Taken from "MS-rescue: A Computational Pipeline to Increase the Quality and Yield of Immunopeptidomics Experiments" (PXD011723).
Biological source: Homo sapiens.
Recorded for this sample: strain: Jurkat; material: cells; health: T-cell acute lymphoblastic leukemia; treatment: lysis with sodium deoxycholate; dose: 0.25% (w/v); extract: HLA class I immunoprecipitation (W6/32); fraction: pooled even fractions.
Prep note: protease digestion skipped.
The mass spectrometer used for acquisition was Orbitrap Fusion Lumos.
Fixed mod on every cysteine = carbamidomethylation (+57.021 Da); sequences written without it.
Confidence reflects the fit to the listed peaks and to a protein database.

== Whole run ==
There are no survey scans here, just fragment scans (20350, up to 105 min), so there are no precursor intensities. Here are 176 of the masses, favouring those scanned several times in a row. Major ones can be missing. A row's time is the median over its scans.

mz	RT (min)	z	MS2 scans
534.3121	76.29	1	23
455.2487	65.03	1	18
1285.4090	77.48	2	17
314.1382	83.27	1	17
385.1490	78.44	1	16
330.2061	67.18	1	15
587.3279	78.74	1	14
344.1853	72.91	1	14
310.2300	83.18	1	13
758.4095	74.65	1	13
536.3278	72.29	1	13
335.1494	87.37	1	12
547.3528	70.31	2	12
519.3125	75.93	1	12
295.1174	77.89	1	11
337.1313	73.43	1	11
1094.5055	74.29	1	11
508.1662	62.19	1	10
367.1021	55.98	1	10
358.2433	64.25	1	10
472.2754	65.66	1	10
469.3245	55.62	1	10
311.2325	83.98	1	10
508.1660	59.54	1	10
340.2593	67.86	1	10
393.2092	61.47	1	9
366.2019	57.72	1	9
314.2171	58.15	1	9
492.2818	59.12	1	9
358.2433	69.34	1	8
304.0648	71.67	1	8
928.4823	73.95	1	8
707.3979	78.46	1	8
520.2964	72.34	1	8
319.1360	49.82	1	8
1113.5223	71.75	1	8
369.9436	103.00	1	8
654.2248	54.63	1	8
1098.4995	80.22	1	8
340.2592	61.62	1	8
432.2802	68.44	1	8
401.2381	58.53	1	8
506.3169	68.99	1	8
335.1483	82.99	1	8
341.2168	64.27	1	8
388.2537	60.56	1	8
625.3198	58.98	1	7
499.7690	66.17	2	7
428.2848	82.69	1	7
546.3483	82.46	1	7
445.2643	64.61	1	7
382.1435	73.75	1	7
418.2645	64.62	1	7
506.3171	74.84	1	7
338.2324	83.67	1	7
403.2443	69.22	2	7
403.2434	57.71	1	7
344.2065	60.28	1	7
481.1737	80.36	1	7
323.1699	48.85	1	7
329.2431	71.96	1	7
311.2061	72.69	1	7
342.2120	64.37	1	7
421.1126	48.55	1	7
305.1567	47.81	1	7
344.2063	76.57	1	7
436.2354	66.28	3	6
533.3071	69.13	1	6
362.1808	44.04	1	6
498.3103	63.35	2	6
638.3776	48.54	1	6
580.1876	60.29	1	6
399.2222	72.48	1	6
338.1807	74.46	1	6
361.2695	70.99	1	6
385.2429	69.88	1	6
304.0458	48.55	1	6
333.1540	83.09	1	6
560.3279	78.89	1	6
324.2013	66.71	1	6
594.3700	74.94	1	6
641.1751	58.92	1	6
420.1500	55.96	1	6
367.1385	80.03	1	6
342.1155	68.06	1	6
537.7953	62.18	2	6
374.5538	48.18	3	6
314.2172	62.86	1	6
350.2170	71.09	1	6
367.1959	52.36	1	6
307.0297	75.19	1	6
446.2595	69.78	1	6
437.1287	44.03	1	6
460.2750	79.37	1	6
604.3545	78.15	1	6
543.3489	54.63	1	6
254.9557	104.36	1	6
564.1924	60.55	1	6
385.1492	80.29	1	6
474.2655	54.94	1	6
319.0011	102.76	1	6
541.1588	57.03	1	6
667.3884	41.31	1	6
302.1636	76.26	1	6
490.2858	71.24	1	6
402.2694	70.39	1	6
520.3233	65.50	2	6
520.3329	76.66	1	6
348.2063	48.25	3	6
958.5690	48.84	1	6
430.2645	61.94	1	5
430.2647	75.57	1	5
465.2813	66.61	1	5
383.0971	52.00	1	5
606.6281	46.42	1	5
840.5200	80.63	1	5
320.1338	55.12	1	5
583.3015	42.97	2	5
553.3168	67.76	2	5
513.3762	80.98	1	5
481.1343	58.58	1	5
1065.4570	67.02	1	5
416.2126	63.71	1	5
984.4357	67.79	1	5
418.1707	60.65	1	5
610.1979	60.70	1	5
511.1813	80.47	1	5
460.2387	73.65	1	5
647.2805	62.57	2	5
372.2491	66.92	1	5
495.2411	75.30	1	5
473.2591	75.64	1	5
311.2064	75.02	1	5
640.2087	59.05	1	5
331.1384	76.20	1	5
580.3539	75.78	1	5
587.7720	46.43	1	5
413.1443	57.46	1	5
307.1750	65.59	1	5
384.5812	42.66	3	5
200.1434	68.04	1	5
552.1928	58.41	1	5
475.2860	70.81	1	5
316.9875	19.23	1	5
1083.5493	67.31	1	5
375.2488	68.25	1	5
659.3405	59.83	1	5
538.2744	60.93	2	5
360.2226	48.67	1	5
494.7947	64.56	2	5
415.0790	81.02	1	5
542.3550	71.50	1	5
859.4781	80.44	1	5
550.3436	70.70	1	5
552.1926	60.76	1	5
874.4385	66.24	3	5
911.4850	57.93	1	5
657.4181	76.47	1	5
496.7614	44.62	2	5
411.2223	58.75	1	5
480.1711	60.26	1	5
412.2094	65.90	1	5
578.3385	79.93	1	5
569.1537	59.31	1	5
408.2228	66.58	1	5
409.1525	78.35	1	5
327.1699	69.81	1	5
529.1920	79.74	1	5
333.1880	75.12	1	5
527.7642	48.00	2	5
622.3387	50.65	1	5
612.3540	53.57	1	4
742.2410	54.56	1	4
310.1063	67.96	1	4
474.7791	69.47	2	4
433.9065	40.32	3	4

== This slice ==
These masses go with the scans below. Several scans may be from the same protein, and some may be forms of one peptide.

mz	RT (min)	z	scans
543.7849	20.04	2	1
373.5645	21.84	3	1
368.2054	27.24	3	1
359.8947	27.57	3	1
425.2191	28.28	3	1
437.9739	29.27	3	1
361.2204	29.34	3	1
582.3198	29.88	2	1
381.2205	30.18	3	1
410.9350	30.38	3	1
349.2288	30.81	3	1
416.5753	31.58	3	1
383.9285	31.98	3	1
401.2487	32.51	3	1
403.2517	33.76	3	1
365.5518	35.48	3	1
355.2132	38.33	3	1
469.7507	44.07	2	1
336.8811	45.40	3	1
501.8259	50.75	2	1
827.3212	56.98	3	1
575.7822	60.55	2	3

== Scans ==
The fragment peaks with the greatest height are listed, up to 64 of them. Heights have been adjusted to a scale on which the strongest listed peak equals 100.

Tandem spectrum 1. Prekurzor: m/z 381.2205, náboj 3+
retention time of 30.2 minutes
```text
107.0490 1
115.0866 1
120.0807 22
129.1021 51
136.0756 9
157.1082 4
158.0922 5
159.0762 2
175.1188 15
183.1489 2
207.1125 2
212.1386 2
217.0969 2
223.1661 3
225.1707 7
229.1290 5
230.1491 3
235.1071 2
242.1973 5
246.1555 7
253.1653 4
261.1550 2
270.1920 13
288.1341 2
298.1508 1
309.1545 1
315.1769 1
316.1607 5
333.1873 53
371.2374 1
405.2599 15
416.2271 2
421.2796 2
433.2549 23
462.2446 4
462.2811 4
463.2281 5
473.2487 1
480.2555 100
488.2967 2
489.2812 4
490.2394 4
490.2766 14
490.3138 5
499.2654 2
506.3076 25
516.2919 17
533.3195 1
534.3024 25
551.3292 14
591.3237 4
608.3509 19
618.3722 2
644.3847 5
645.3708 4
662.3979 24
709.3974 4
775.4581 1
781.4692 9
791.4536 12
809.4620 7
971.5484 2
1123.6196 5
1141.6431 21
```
Peak labels:
175.1188,y1 +R
246.1555,y2 +A
333.1873,y3 +S
480.2555,y4 +F
608.3509,y5 +K
709.3974,y6 +T
270.1920,b2 +RL
433.2549,b3 +Y
534.3024,b4 +T
662.3979,b5 +K
809.4620,b6 +F
157.1082,y1-H2O
158.0922,y1-NH3
229.1290,y2-NH3
315.1769,y3-H2O
316.1607,y3-NH3
462.2446,y4-H2O
463.2281,y4-NH3
591.3237,y5-NH3
253.1653,b2-NH3
416.2271,b3-NH3
516.2919,b4-H2O
644.3847,b5-H2O
645.3708,b5-NH3
791.4536,b6-H2O
242.1973,a2
405.2599,a3
506.3076,a4
781.4692,a6
1141.6431,precursor
159.0762,int SA
207.1125,int FS-CO
212.1386,int TK-H2O
217.0969,int FS-H2O
230.1491,int TK
235.1071,int FS
120.0807,Imm-F
136.0756,Imm-Y
Candidate: RLYTKFSAR
Confidence in the match: 99%
From: 2-hydroxyacyl-CoA lyase 1 (HACL1, Q9UJ83)

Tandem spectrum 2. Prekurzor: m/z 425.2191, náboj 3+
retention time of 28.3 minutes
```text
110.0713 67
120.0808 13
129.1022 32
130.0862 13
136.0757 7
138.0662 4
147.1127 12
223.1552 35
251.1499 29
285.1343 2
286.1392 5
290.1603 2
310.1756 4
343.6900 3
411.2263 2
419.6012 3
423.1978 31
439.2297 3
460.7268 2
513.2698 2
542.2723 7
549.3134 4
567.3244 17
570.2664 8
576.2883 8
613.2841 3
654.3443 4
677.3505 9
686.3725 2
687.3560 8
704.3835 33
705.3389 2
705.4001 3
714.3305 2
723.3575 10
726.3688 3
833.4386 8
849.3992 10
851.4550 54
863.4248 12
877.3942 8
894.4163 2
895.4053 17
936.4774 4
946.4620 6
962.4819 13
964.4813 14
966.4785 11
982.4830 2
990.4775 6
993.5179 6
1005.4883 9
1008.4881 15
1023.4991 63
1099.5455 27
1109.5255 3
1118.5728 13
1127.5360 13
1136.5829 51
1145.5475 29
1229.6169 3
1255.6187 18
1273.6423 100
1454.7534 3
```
Peak labels:
147.1127,y1 +K
310.1756,y2 +Y
411.2263,y3 +T
567.3244,y4 +R
704.3835,y5 +H
851.4550,y6 +F
966.4785,y7 +D
1023.4991,y8 +G
1136.5829,y9 +L
251.1499,b2 +HL
423.1978,b4 +GD
570.2664,b5 +F
863.4248,b7 +HR
964.4813,b8 +T
1127.5360,b9 +Y
129.1022,y1-H2O
130.0862,y1-NH3
549.3134,y4-H2O
686.3725,y5-H2O
687.3560,y5-NH3
343.6900,y5-H2O++
833.4386,y6-H2O
1005.4883,y8-H2O
1118.5728,y9-H2O
290.1603,b3-H2O
946.4620,b8-H2O
1109.5255,b9-H2O
223.1552,a2
542.2723,a5
936.4774,a8
1099.5455,a9
1273.6423,precursor
285.1343,int FH
286.1392,int LGD
110.0713,Imm-H
120.0808,Imm-F
136.0757,Imm-Y
Candidate: HLGDFHRTYK
Confidence in the match: 99%
From: Proteasome inhibitor PI31 subunit (PSMF1, Q92530)

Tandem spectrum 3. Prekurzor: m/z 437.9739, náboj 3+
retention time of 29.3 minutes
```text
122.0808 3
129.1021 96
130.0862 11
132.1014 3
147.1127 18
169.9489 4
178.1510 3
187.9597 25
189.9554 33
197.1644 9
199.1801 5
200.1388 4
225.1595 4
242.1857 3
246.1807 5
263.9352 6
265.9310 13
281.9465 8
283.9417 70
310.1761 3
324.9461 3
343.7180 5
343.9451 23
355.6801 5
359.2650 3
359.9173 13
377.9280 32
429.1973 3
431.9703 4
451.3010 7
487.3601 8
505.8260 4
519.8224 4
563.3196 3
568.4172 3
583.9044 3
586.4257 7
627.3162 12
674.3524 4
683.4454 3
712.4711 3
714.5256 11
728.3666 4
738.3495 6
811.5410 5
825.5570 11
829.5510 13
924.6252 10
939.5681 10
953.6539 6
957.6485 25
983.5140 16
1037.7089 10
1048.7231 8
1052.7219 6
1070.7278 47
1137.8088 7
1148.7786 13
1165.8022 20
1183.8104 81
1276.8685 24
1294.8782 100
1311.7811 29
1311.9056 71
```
Peak labels:
147.1127,y1 +K
246.1807,y2 +V
359.2650,y3 +L
487.3601,y4 +K
586.4257,y5 +V
714.5256,y6 +K
829.5510,y7 +D
957.6485,y8 +K
1070.7278,y9 +L
1183.8104,y10 +L
242.1857,b2 +KL
825.5570,b7
953.6539,b8 +K
1165.8022,b10 +LV
129.1021,y1-H2O
130.0862,y1-NH3
811.5410,y7-H2O
1052.7219,y9-H2O
225.1595,b2-NH3
1048.7231,b9-H2O
1148.7786,b10-NH3
1137.8088,a10
431.9703,precursor-H2O+++
1311.9056,precursor
Candidate: KLLKDKVKLVK
Confidence in the match: 99%
From: Cell growth-regulating nucleolar protein (LYAR, Q9NX58)

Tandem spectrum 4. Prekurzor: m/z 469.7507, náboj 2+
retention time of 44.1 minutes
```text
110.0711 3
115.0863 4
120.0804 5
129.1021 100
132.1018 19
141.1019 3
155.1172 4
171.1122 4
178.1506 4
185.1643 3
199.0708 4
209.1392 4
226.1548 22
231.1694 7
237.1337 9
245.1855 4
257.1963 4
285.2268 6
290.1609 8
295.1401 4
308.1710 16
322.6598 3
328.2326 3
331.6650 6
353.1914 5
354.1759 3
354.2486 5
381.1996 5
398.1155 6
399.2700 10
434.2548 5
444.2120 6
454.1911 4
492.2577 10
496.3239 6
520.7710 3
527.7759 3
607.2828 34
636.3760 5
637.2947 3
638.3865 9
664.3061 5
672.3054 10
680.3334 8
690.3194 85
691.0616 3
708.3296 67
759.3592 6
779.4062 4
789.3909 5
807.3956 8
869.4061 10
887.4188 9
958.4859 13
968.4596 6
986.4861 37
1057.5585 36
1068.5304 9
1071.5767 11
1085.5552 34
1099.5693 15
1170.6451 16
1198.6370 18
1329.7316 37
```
Peak labels:
132.1018,y1 +L
231.1694,y2 +V
237.1337,b2 +HV
308.1710,b3 +A
492.2577,b5 +PS
607.2828,b6 +D
708.3296,b7 +T
807.3956,b8 +V
290.1609,b3-H2O
295.1401,b6-H2O++
690.3194,b7-H2O
789.3909,b8-H2O
209.1392,a2
680.3334,a7
779.4062,a8
110.0711,Imm-H
Candidate: HVAPSDTVL
Confidence in the match: 99%
From: RNA polymerase-associated protein CTR9 homolog (CTR9, Q6PD62)

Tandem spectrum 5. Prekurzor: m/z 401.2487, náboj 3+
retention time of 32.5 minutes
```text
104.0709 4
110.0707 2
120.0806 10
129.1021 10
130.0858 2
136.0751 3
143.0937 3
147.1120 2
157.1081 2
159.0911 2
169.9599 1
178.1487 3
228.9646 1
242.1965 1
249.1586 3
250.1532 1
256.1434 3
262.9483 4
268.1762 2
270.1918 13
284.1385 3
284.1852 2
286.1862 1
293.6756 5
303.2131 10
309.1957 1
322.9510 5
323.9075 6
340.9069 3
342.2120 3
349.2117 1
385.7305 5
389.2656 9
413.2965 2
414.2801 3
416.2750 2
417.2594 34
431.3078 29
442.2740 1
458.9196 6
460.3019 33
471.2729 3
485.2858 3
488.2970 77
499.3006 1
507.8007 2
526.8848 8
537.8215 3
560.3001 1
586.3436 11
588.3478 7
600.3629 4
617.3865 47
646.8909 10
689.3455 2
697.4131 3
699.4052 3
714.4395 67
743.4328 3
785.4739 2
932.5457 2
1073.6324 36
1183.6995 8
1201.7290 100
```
Peak labels:
147.1120,y1 +K
303.2131,y2 +R
431.3078,y3 +K
617.3865,y4 +W
309.1957,y4++
714.4395,y5 +P
785.4739,y6 +A
932.5457,y7 +F
270.1918,b2 +RL
417.2594,b3 +F
488.2970,b4 +A
129.1021,y1-H2O
130.0858,y1-NH3
286.1862,y2-NH3
413.2965,y3-H2O
414.2801,y3-NH3
600.3629,y4-NH3
697.4131,y5-NH3
349.2117,y5-NH3++
471.2729,b4-NH3
242.1965,a2
389.2656,a3
460.3019,a4
1201.7290,precursor
256.1434,int PW-CO
284.1385,int PW
120.0806,Imm-F
159.0911,Imm-W
Candidate: RLFAPWKRK
Confidence in the match: 99%
From: Elongator complex protein 2 (ELP2, Q6IA86)

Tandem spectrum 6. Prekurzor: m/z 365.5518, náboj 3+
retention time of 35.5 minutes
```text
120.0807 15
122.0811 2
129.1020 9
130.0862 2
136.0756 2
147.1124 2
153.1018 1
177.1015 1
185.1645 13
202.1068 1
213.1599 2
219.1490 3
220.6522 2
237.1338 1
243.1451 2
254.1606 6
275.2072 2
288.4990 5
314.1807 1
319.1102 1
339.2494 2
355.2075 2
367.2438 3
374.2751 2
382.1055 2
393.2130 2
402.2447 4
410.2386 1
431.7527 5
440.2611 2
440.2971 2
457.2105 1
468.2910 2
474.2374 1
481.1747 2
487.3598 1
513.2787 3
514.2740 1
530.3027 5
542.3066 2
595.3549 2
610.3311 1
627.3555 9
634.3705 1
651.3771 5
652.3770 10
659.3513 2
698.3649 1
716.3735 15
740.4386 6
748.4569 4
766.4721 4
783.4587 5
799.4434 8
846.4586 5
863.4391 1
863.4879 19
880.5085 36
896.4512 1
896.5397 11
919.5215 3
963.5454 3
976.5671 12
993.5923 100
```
Peak labels:
402.2447,y3 +RNL
530.3027,y4 +Q
627.3555,y5 +P
314.1807,y5++
740.4386,y6 +L
896.5397,y7 +R
993.5923,y8 +P
355.2075,b3 +TPR
468.2910,b4 +L
963.5454,b8
513.2787,y4-NH3
610.3311,y5-NH3
440.2611,y7-NH3++
976.5671,y8-NH3
440.2971,a4
254.1606,int PR
367.2438,int PRL
748.4569,int PRLPQR
Candidate: TPRLPQRNL
Confidence in the match: 99%
From: WAS/WASL-interacting protein family member 1 (WIPF1, O43516)

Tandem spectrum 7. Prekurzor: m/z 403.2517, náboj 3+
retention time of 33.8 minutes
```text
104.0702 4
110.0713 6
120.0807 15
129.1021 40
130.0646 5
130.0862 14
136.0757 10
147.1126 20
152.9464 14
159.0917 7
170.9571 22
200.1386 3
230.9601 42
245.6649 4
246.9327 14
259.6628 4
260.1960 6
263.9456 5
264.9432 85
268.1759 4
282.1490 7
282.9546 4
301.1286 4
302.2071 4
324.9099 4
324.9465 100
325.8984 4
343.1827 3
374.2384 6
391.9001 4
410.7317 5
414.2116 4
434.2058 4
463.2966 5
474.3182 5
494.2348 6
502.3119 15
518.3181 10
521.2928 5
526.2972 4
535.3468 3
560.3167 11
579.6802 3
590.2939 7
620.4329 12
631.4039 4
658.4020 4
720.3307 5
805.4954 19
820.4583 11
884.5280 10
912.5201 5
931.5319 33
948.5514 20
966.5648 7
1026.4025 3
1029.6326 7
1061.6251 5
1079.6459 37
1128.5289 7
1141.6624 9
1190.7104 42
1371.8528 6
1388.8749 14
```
Peak labels:
147.1126,y1 +K
260.1960,y2 +L
374.2384,y3 +N
560.3167,y4 +W
966.5648,y7 +RHI
1079.6459,y8 +L
535.3468,b4
268.1759,b4++
948.5514,b7 +IWN
1061.6251,b8 +L
129.1021,y1-H2O
130.0862,y1-NH3
518.3181,b4-NH3
259.6628,b4-NH3++
631.4039,b5-NH3
931.5319,b7-NH3
414.2116,int IWN
110.0713,Imm-H
159.0917,Imm-W
Candidate: KLRHIWNLK
Confidence in the match: 99%
From: Tafazzin (TAFAZZIN, Q16635)

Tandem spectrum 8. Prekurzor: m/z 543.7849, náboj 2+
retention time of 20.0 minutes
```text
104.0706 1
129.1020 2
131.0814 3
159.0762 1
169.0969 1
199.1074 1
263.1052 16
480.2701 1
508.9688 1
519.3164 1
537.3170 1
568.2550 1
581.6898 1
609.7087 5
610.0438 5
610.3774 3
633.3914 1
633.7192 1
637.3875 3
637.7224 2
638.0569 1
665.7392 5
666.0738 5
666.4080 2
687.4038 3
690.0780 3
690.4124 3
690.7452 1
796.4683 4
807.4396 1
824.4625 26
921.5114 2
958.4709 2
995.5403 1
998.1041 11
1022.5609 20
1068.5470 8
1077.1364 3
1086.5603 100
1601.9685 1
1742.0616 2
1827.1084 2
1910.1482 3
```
Peak labels:
263.1052,y2 +PM(+15.99)
568.2550,y5 +PAH
958.4709,y8 +PRH
519.3164,b4
687.4038,b6 +PA
824.4625,b7 +H
921.5114,b8 +P
199.1074,y2-CH4SO
807.4396,b7-NH3
796.4683,a7
1086.5603,precursor
Candidate: KPRHPAHPM(+15.99)
Confidence in the match: 99%
From: Plectin (PLEC, Q15149)

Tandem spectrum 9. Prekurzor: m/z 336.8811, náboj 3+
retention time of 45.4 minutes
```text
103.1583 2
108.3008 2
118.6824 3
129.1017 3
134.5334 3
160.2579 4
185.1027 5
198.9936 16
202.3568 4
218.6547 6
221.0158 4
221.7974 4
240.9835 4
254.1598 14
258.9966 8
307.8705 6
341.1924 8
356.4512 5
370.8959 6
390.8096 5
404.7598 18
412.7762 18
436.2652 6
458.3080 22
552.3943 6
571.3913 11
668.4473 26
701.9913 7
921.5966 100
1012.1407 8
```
Peak labels:
458.3080,y4
571.3913,y5 +L
668.4473,y6 +P
412.7762,y7++ +R
921.5966,y8 +P
307.8705,y8+++
341.1924,b3 +SPR
254.1598,int PR
Candidate: SPRPLGRLL
Confidence in the match: 99%
From: Suppressor APC domain-containing protein 2 (SAPCD2, Q86UD0)

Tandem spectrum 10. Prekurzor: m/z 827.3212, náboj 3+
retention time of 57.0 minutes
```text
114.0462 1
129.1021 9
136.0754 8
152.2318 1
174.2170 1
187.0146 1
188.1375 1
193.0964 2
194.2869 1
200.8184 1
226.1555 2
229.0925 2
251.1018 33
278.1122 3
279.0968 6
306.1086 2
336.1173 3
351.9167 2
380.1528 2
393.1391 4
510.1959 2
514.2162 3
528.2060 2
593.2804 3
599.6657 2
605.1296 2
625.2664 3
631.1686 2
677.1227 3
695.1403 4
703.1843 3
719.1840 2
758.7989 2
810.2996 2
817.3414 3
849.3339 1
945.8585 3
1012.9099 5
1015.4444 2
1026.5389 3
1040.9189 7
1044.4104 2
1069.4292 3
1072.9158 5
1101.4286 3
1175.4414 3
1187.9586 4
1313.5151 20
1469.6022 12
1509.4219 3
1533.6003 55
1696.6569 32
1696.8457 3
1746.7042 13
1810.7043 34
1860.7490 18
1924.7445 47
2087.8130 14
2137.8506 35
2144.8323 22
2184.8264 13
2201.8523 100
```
Peak labels:
593.2804,y4
514.2162,y8++
1313.5151,y11 +GND
1533.6003,y13 +GY
1696.6569,y14 +Y
1810.7043,y15 +N
1924.7445,y16 +N
2087.8130,y17 +Y
1044.4104,y17++
2144.8323,y18 +G
1072.9158,y18++
2201.8523,y19 +G
1101.4286,y19++
279.0968,b2 +DY
336.1173,b3 +G
393.1391,b4 +G
1469.6022,y13-CH4SO
1746.7042,y15-CH4SO
1860.7490,y16-CH4SO
1040.9189,y18-CH4SO++
2137.8506,y19-CH4SO
2184.8264,y19-NH3
1069.4292,y19-CH4SO++
251.1018,a2
229.0925,int NN
278.1122,int YN
136.0754,Imm-Y
Candidate: DYGGYNNYGYGNDGFDDRM(+15.99)RD
Confidence in the match: 99%
From: Heterogeneous nuclear ribonucleoprotein H3 (HNRNPH3, P31942)

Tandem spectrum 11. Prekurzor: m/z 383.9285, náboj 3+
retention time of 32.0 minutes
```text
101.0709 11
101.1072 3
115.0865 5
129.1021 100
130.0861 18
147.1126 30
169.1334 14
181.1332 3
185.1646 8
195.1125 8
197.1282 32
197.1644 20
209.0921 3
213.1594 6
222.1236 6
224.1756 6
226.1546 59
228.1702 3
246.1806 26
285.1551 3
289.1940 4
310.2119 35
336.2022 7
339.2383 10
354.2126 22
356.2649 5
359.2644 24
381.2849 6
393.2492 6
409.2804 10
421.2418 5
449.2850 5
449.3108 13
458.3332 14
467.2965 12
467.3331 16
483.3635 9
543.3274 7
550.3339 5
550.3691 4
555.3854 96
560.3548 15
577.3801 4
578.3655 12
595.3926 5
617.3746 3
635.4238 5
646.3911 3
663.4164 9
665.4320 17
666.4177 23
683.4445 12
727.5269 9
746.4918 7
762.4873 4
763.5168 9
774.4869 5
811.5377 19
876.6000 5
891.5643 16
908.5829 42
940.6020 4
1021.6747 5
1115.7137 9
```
Peak labels:
147.1126,y1 +K
246.1806,y2 +V
359.2644,y3 +I
458.3332,y4 +V
555.3854,y5 +P
683.4445,y6 +Q
811.5377,y7 +K
908.5829,y8 +P
1021.6747,y9 +L
339.2383,b3 +KLP
467.3331,b4 +K
595.3926,b5 +Q
129.1021,y1-H2O
130.0861,y1-NH3
228.1702,y2-H2O
666.4177,y6-NH3
891.5643,y8-NH3
224.1756,b2-H2O
577.3801,b5-H2O
578.3655,b5-NH3
289.1940,b5-H2O++
774.4869,b7-NH3
101.1072,a1
169.1334,int PV-CO
185.1646,int VI-CO
197.1282,int PV
213.1594,int VI
226.1546,int PK
310.2119,int PVI
354.2126,int PKQ
409.2804,int PVIV
467.2965,int LPKQ
550.3339,int PKQPV
663.4164,int PKQPVI
101.0709,Imm-Q
Candidate: KLPKQPVIVK
Confidence in the match: 99%
From: Large ribosomal subunit protein uL15 (RPL27A, P46776)

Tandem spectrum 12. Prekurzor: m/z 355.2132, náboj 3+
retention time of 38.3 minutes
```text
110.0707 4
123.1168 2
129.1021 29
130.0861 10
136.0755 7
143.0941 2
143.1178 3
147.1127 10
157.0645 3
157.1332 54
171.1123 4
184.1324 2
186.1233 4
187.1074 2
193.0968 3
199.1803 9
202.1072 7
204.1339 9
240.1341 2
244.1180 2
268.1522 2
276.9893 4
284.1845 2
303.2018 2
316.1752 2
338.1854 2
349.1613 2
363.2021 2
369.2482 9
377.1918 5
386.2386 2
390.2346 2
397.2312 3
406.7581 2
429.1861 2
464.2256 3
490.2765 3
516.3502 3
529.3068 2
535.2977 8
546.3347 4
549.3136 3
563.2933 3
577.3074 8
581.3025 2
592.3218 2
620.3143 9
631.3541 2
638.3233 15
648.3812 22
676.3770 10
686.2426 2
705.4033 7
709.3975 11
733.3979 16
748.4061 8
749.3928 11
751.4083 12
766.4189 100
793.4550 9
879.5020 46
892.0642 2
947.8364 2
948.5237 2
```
Peak labels:
147.1127,y1 +K
204.1339,y2 +G
303.2018,y3 +V
390.2346,y4 +S
546.3347,y5 +R
709.3975,y6 +Y
766.4189,y7 +G
879.5020,y8 +L
129.1021,y1-H2O
130.0861,y1-NH3
186.1233,y2-H2O
187.1074,y2-NH3
529.3068,y5-NH3
748.4061,y7-H2O
749.3928,y7-NH3
157.1332,a2
143.1178,int LG-CO
171.1123,int LG
377.1918,int GYR
464.2256,int GYRS
490.2765,int LGYR
136.0755,Imm-Y
Candidate: AILGYRSVGK
Confidence in the match: 99%
From: GTP-binding protein Rheb (RHEB, Q15382)

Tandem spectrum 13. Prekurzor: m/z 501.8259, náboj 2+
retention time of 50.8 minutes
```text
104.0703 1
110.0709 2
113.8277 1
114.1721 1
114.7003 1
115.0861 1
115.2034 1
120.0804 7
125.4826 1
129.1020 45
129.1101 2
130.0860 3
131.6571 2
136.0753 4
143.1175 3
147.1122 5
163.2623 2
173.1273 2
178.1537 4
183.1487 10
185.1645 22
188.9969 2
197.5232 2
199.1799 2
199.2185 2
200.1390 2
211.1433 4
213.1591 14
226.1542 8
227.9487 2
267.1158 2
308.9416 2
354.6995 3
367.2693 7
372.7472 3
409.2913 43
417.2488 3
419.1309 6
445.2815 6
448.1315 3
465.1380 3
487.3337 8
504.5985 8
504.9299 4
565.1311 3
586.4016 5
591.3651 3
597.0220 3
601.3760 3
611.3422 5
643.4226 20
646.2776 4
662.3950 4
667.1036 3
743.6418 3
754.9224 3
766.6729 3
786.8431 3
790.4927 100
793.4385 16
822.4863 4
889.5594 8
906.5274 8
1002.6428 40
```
Peak labels:
147.1122,y1 +K
487.3337,y4 +ALR
586.4016,y5 +V
643.4226,y6 +G
790.4927,y7 +F
889.5594,y8 +V
445.2815,y8++
213.1591,b2 +IV
417.2488,b4 +FG
129.1020,y1-H2O
130.0860,y1-NH3
185.1645,a2
1002.6428,precursor
120.0804,Imm-F
Candidate: IVFGVALRK
Confidence in the match: 99%
From: Neutral amino acid transporter B(0) (SLC1A5, Q15758)

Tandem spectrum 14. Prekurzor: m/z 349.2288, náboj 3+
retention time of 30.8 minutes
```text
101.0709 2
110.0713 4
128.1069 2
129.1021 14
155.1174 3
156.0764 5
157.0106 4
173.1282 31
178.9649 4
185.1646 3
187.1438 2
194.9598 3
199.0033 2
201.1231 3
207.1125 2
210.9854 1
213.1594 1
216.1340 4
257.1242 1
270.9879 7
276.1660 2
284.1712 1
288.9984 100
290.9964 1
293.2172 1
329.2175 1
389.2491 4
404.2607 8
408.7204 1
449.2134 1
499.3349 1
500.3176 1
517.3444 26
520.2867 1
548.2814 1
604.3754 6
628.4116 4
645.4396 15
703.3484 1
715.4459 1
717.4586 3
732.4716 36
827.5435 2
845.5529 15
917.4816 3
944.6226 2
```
Peak labels:
404.2607,y3 +TRK
517.3444,y4 +L
645.4396,y5 +K
732.4716,y6 +S
845.5529,y7 +L
944.6226,y8 +V
201.1231,b2 +TV
129.1021,y1-H2O
499.3349,y4-H2O
500.3176,y4-NH3
628.4116,y5-NH3
715.4459,y6-NH3
827.5435,y7-H2O
173.1282,a2
185.1646,int VL-CO
213.1594,int VL
216.1340,int SK
329.2175,int LSK
Candidate: TVLSKLTRK
Confidence in the match: 98%
From: Mid1-interacting protein 1 (MID1IP1, Q9NPA3)

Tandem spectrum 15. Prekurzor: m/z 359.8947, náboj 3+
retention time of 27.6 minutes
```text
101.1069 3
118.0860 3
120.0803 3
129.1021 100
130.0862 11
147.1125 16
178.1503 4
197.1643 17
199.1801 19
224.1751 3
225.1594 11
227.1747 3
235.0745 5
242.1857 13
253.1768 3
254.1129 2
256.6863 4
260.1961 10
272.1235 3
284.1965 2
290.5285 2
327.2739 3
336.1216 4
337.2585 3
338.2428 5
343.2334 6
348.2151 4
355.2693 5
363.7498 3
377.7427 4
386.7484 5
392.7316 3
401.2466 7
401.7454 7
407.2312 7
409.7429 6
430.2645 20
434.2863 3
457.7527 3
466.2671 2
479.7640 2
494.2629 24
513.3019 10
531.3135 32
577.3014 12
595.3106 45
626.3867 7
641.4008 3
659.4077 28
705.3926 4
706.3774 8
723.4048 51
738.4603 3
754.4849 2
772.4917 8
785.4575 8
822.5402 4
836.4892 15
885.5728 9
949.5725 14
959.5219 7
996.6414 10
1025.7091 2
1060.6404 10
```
Peak labels:
147.1125,y1 +K
260.1961,y2 +L
407.2312,y3 +M(+15.99)
494.2629,y4 +S
595.3106,y5 +T
723.4048,y6 +K
836.4892,y7 +L
949.5725,y8 +L
242.1857,b2 +KL
355.2693,b3 +L
409.7429,b7++
129.1021,y1-H2O
130.0862,y1-NH3
343.2334,y3-CH4SO
430.2645,y4-CH4SO
531.3135,y5-CH4SO
577.3014,y5-H2O
659.4077,y6-CH4SO
705.3926,y6-H2O
706.3774,y6-NH3
772.4917,y7-CH4SO
885.5728,y8-CH4SO
224.1751,b2-H2O
225.1594,b2-NH3
337.2585,b3-H2O
338.2428,b3-NH3
284.1965,b5-NH3++
754.4849,b7-CH4SO
101.1069,a1
327.2739,a3
199.1801,int LL-CO
227.1747,int LL
235.0745,int SM(+15.99)
336.1216,int TSM(+15.99)
Candidate: KLLKTSM(+15.99)LK
Confidence in the match: 99%
From: Dynamin-like GTPase OPA1, mitochondrial (OPA1, O60313)

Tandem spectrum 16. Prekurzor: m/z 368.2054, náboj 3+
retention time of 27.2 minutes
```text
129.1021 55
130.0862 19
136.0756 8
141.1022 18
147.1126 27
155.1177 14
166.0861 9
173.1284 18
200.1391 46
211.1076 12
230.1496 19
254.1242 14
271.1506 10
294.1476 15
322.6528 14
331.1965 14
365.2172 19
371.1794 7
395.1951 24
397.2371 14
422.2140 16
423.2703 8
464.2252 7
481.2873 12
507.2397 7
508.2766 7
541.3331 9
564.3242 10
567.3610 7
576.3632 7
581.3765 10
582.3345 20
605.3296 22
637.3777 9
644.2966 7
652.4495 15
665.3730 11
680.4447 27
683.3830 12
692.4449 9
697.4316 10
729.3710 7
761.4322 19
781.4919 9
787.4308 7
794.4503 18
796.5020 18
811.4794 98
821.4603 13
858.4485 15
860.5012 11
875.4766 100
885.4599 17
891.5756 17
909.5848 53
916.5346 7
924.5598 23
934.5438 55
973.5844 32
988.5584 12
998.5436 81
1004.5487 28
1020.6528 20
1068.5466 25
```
Peak labels:
147.1126,y1 +K
294.1476,y2 +M(+15.99)
395.1951,y3 +T
508.2766,y4 +L
605.3296,y5 +P
761.4322,y6 +R
875.4766,y7 +N
988.5584,y8 +I
129.1021,y1-H2O
130.0862,y1-NH3
230.1496,y2-CH4SO
331.1965,y3-CH4SO
541.3331,y5-CH4SO
697.4316,y6-CH4SO
811.4794,y7-CH4SO
858.4485,y7-NH3
924.5598,y8-CH4SO
211.1076,b2-NH3
200.1391,a2
481.2873,int INRP
Candidate: NINRPLTM(+15.99)K
Confidence in the match: 99%
From: Trans-acting T-cell-specific transcription factor GATA-3 (GATA3, P23771)

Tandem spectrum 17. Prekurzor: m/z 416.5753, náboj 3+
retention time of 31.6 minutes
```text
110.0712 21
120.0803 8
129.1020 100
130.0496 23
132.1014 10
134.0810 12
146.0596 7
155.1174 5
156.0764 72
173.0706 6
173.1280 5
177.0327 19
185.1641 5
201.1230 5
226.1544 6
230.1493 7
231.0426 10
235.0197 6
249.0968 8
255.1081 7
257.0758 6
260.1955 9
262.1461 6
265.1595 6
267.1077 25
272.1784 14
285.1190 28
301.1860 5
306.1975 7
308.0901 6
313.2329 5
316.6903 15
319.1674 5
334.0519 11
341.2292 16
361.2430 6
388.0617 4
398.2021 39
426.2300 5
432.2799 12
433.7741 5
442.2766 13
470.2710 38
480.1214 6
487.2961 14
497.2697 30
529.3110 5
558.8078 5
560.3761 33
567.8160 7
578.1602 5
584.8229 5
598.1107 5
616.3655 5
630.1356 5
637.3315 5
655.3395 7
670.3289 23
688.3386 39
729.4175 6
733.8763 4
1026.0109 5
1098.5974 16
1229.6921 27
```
Peak labels: -
Candidate: none found

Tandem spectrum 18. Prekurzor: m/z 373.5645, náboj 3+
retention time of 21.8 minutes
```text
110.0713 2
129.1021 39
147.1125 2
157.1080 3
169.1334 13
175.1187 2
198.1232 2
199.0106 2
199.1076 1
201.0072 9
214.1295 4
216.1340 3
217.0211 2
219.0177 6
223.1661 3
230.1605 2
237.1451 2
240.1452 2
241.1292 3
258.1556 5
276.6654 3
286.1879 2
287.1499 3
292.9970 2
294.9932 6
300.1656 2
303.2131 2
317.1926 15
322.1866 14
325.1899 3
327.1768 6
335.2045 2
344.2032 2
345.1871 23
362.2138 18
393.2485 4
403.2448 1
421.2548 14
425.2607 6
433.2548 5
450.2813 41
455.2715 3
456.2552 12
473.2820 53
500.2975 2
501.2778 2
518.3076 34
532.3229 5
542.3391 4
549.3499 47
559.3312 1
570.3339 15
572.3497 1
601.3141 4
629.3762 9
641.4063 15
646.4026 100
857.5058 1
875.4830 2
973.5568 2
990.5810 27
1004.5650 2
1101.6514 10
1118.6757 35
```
Peak labels:
147.1125,y1 +K
303.2131,y2 +R
450.2813,y3 +F
549.3499,y4 +V
646.4026,y5 +P
258.1556,b2 +RT
345.1871,b3 +S
473.2820,b4 +K
237.1451,b4++
570.3339,b5 +P
335.2045,b6++ +V
129.1021,y1-H2O
286.1879,y2-NH3
433.2548,y3-NH3
532.3229,y4-NH3
629.3762,y5-NH3
240.1452,b2-H2O
241.1292,b2-NH3
327.1768,b3-H2O
455.2715,b4-H2O
456.2552,b4-NH3
276.6654,b5-H2O++
230.1605,a2
317.1926,a3
542.3391,a5
1118.6757,precursor
198.1232,int SK-H2O
216.1340,int SK
403.2448,int VFR
500.2975,int PVFR
Candidate: RTSKPVFRK
Confidence in the match: 99%
From: Transmembrane protein 126A (TMEM126A, Q9H061)

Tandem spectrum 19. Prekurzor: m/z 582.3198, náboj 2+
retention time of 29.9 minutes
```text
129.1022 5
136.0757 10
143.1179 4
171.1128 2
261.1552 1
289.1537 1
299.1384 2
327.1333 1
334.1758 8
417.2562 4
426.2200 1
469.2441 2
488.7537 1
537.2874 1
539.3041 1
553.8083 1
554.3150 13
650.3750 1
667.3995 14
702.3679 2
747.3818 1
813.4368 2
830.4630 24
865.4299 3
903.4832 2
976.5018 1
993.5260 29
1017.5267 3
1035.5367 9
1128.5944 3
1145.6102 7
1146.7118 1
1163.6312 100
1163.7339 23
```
Peak labels:
261.1552,y2 +NK
417.2562,y3 +R
554.3150,y4 +H
667.3995,y5 +I
830.4630,y6 +Y
993.5260,y7 +Y
553.8083,y8++ +L
171.1128,b2 +GL
334.1758,b3 +Y
747.3818,b6 +YIH
903.4832,b7 +R
1017.5267,b8 +N
129.1022,y1-H2O
537.2874,y4-NH3
650.3750,y5-NH3
813.4368,y6-NH3
976.5018,y7-NH3
488.7537,y7-NH3++
143.1179,a2
1163.6312,precursor
299.1384,int YY-CO
327.1333,int YY
136.0757,Imm-Y
Candidate: GLYYIHRNK
Confidence in the match: 99%
From: Cyclin-dependent kinase 9 (CDK9, P50750)

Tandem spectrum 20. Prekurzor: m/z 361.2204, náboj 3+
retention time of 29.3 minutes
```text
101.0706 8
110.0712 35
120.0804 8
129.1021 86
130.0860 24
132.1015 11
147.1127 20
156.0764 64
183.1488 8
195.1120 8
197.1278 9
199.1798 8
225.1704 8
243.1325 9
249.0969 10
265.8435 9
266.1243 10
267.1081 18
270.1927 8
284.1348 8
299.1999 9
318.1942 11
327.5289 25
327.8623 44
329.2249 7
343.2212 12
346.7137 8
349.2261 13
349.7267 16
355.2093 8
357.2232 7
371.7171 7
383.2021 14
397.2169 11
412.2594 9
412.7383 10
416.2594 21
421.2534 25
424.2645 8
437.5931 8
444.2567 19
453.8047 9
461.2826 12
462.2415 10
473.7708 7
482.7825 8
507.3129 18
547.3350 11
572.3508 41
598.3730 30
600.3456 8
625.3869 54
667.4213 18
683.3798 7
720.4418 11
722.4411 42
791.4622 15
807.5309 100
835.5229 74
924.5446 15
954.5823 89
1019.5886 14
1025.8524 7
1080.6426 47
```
Peak labels:
156.0764,y1 +H
284.1348,y2 +Q
397.2169,y3 +I
270.1927,b2 +RL
357.2232,b3 +S
444.2567,b4 +S
572.3508,b5 +K
343.2212,b6++ +L
266.1243,y2-H2O
267.1081,y2-NH3
667.4213,b6-H2O
329.2249,a3
416.2594,a4
101.0706,Imm-Q
110.0712,Imm-H
Candidate: RLSSKLIQH
Confidence in the match: 70%
Not ruled out: IRSSKLIQH, 30%
The evidence is split between these peptides.
From: Zinc finger protein 7 (ZNF7, P17097), if the peptide is right

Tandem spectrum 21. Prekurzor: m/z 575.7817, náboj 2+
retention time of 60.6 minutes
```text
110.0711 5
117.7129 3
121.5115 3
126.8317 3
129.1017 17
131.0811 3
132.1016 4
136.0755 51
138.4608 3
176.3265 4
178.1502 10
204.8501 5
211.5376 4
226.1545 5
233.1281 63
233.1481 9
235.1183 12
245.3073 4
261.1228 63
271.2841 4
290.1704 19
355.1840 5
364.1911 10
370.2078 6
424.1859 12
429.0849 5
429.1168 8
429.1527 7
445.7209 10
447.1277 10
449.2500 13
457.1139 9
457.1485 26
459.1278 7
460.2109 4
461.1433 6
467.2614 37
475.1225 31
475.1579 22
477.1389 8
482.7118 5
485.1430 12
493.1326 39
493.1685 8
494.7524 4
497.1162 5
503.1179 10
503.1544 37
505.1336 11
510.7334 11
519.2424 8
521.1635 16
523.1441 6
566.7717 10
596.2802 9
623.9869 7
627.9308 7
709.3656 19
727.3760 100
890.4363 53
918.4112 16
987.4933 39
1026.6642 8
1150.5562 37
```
Peak labels:
132.1016,y1 +L
233.1481,y2 +T
370.2078,y3 +H
467.2614,y4 +P
727.3760,y6 +PY
364.1911,y6++
890.4363,y7 +Y
445.7209,y7++
987.4933,y8 +P
261.1228,b2 +YP
424.1859,b3 +Y
918.4112,b7
449.2500,y4-H2O
709.3656,y6-H2O
355.1840,y6-H2O++
233.1281,a2
566.7717,precursor-H2O++
1150.5562,precursor
235.1183,int PH
596.2802,int PYPHT
110.0711,Imm-H
136.0755,Imm-Y
Candidate: YPYPYPHTL
Confidence in the match: 99%
From: Large ribosomal subunit protein mL37 (MRPL37, Q9BZE1)

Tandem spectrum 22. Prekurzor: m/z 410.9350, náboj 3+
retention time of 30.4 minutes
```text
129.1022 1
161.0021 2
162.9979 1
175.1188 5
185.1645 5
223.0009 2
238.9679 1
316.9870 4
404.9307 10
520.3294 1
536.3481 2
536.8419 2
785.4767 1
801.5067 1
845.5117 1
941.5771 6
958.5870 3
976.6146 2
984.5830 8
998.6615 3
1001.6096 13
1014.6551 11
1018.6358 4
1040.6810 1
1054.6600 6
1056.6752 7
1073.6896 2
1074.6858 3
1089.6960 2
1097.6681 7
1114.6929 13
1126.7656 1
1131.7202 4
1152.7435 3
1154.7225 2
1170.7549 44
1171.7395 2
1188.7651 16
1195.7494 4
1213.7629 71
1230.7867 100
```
Peak labels:
175.1188,y1 +R
1018.6358,y7
1131.7202,y8 +I
801.5067,b6
1056.6752,b8 +VR
1001.6096,y7-NH3
1114.6929,y8-NH3
520.3294,b8-NH3++
185.1645,a2
404.9307,precursor-H2O+++
1230.7867,precursor
Candidate: VIYRIRVRR
Confidence in the match: 99%
From: Large ribosomal subunit protein eL15 (RPL15, P61313)

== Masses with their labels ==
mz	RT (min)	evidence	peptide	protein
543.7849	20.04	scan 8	KPRHPAHPM(+15.99)	PLEC
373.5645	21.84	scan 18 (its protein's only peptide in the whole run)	RTSKPVFRK	TMEM126A (rests on one peptide)
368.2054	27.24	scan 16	NINRPLTM(+15.99)K	GATA3
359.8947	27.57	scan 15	KLLKTSM(+15.99)LK	OPA1
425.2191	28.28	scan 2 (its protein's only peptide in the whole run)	HLGDFHRTYK	PSMF1 (rests on one peptide)
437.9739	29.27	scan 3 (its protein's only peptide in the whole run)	KLLKDKVKLVK	LYAR (rests on one peptide)
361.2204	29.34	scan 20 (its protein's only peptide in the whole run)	RLSSKLIQH (uncertain)	ZNF7, if the peptide is right (rests on one peptide)
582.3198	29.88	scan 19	GLYYIHRNK	CDK9
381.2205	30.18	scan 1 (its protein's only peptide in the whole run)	RLYTKFSAR	HACL1 (rests on one peptide)
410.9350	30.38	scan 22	VIYRIRVRR	RPL15
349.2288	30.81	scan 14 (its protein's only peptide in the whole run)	TVLSKLTRK	MID1IP1 (rests on one peptide)
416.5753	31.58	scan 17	not assigned	-
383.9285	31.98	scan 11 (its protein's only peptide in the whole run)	KLPKQPVIVK	RPL27A (rests on one peptide)
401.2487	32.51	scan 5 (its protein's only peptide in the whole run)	RLFAPWKRK	ELP2 (rests on one peptide)
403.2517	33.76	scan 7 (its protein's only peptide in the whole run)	KLRHIWNLK	TAFAZZIN (rests on one peptide)
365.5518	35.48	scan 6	TPRLPQRNL	WIPF1
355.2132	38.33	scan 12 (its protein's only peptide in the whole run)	AILGYRSVGK	RHEB (rests on one peptide)
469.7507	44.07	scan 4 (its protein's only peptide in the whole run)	HVAPSDTVL	CTR9 (rests on one peptide)
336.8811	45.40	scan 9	SPRPLGRLL	SAPCD2
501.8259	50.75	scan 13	IVFGVALRK	SLC1A5
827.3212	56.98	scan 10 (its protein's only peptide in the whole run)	DYGGYNNYGYGNDGFDDRM(+15.99)RD	HNRNPH3 (rests on one peptide)
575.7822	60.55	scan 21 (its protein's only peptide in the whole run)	YPYPYPHTL	MRPL37 (rests on one peptide)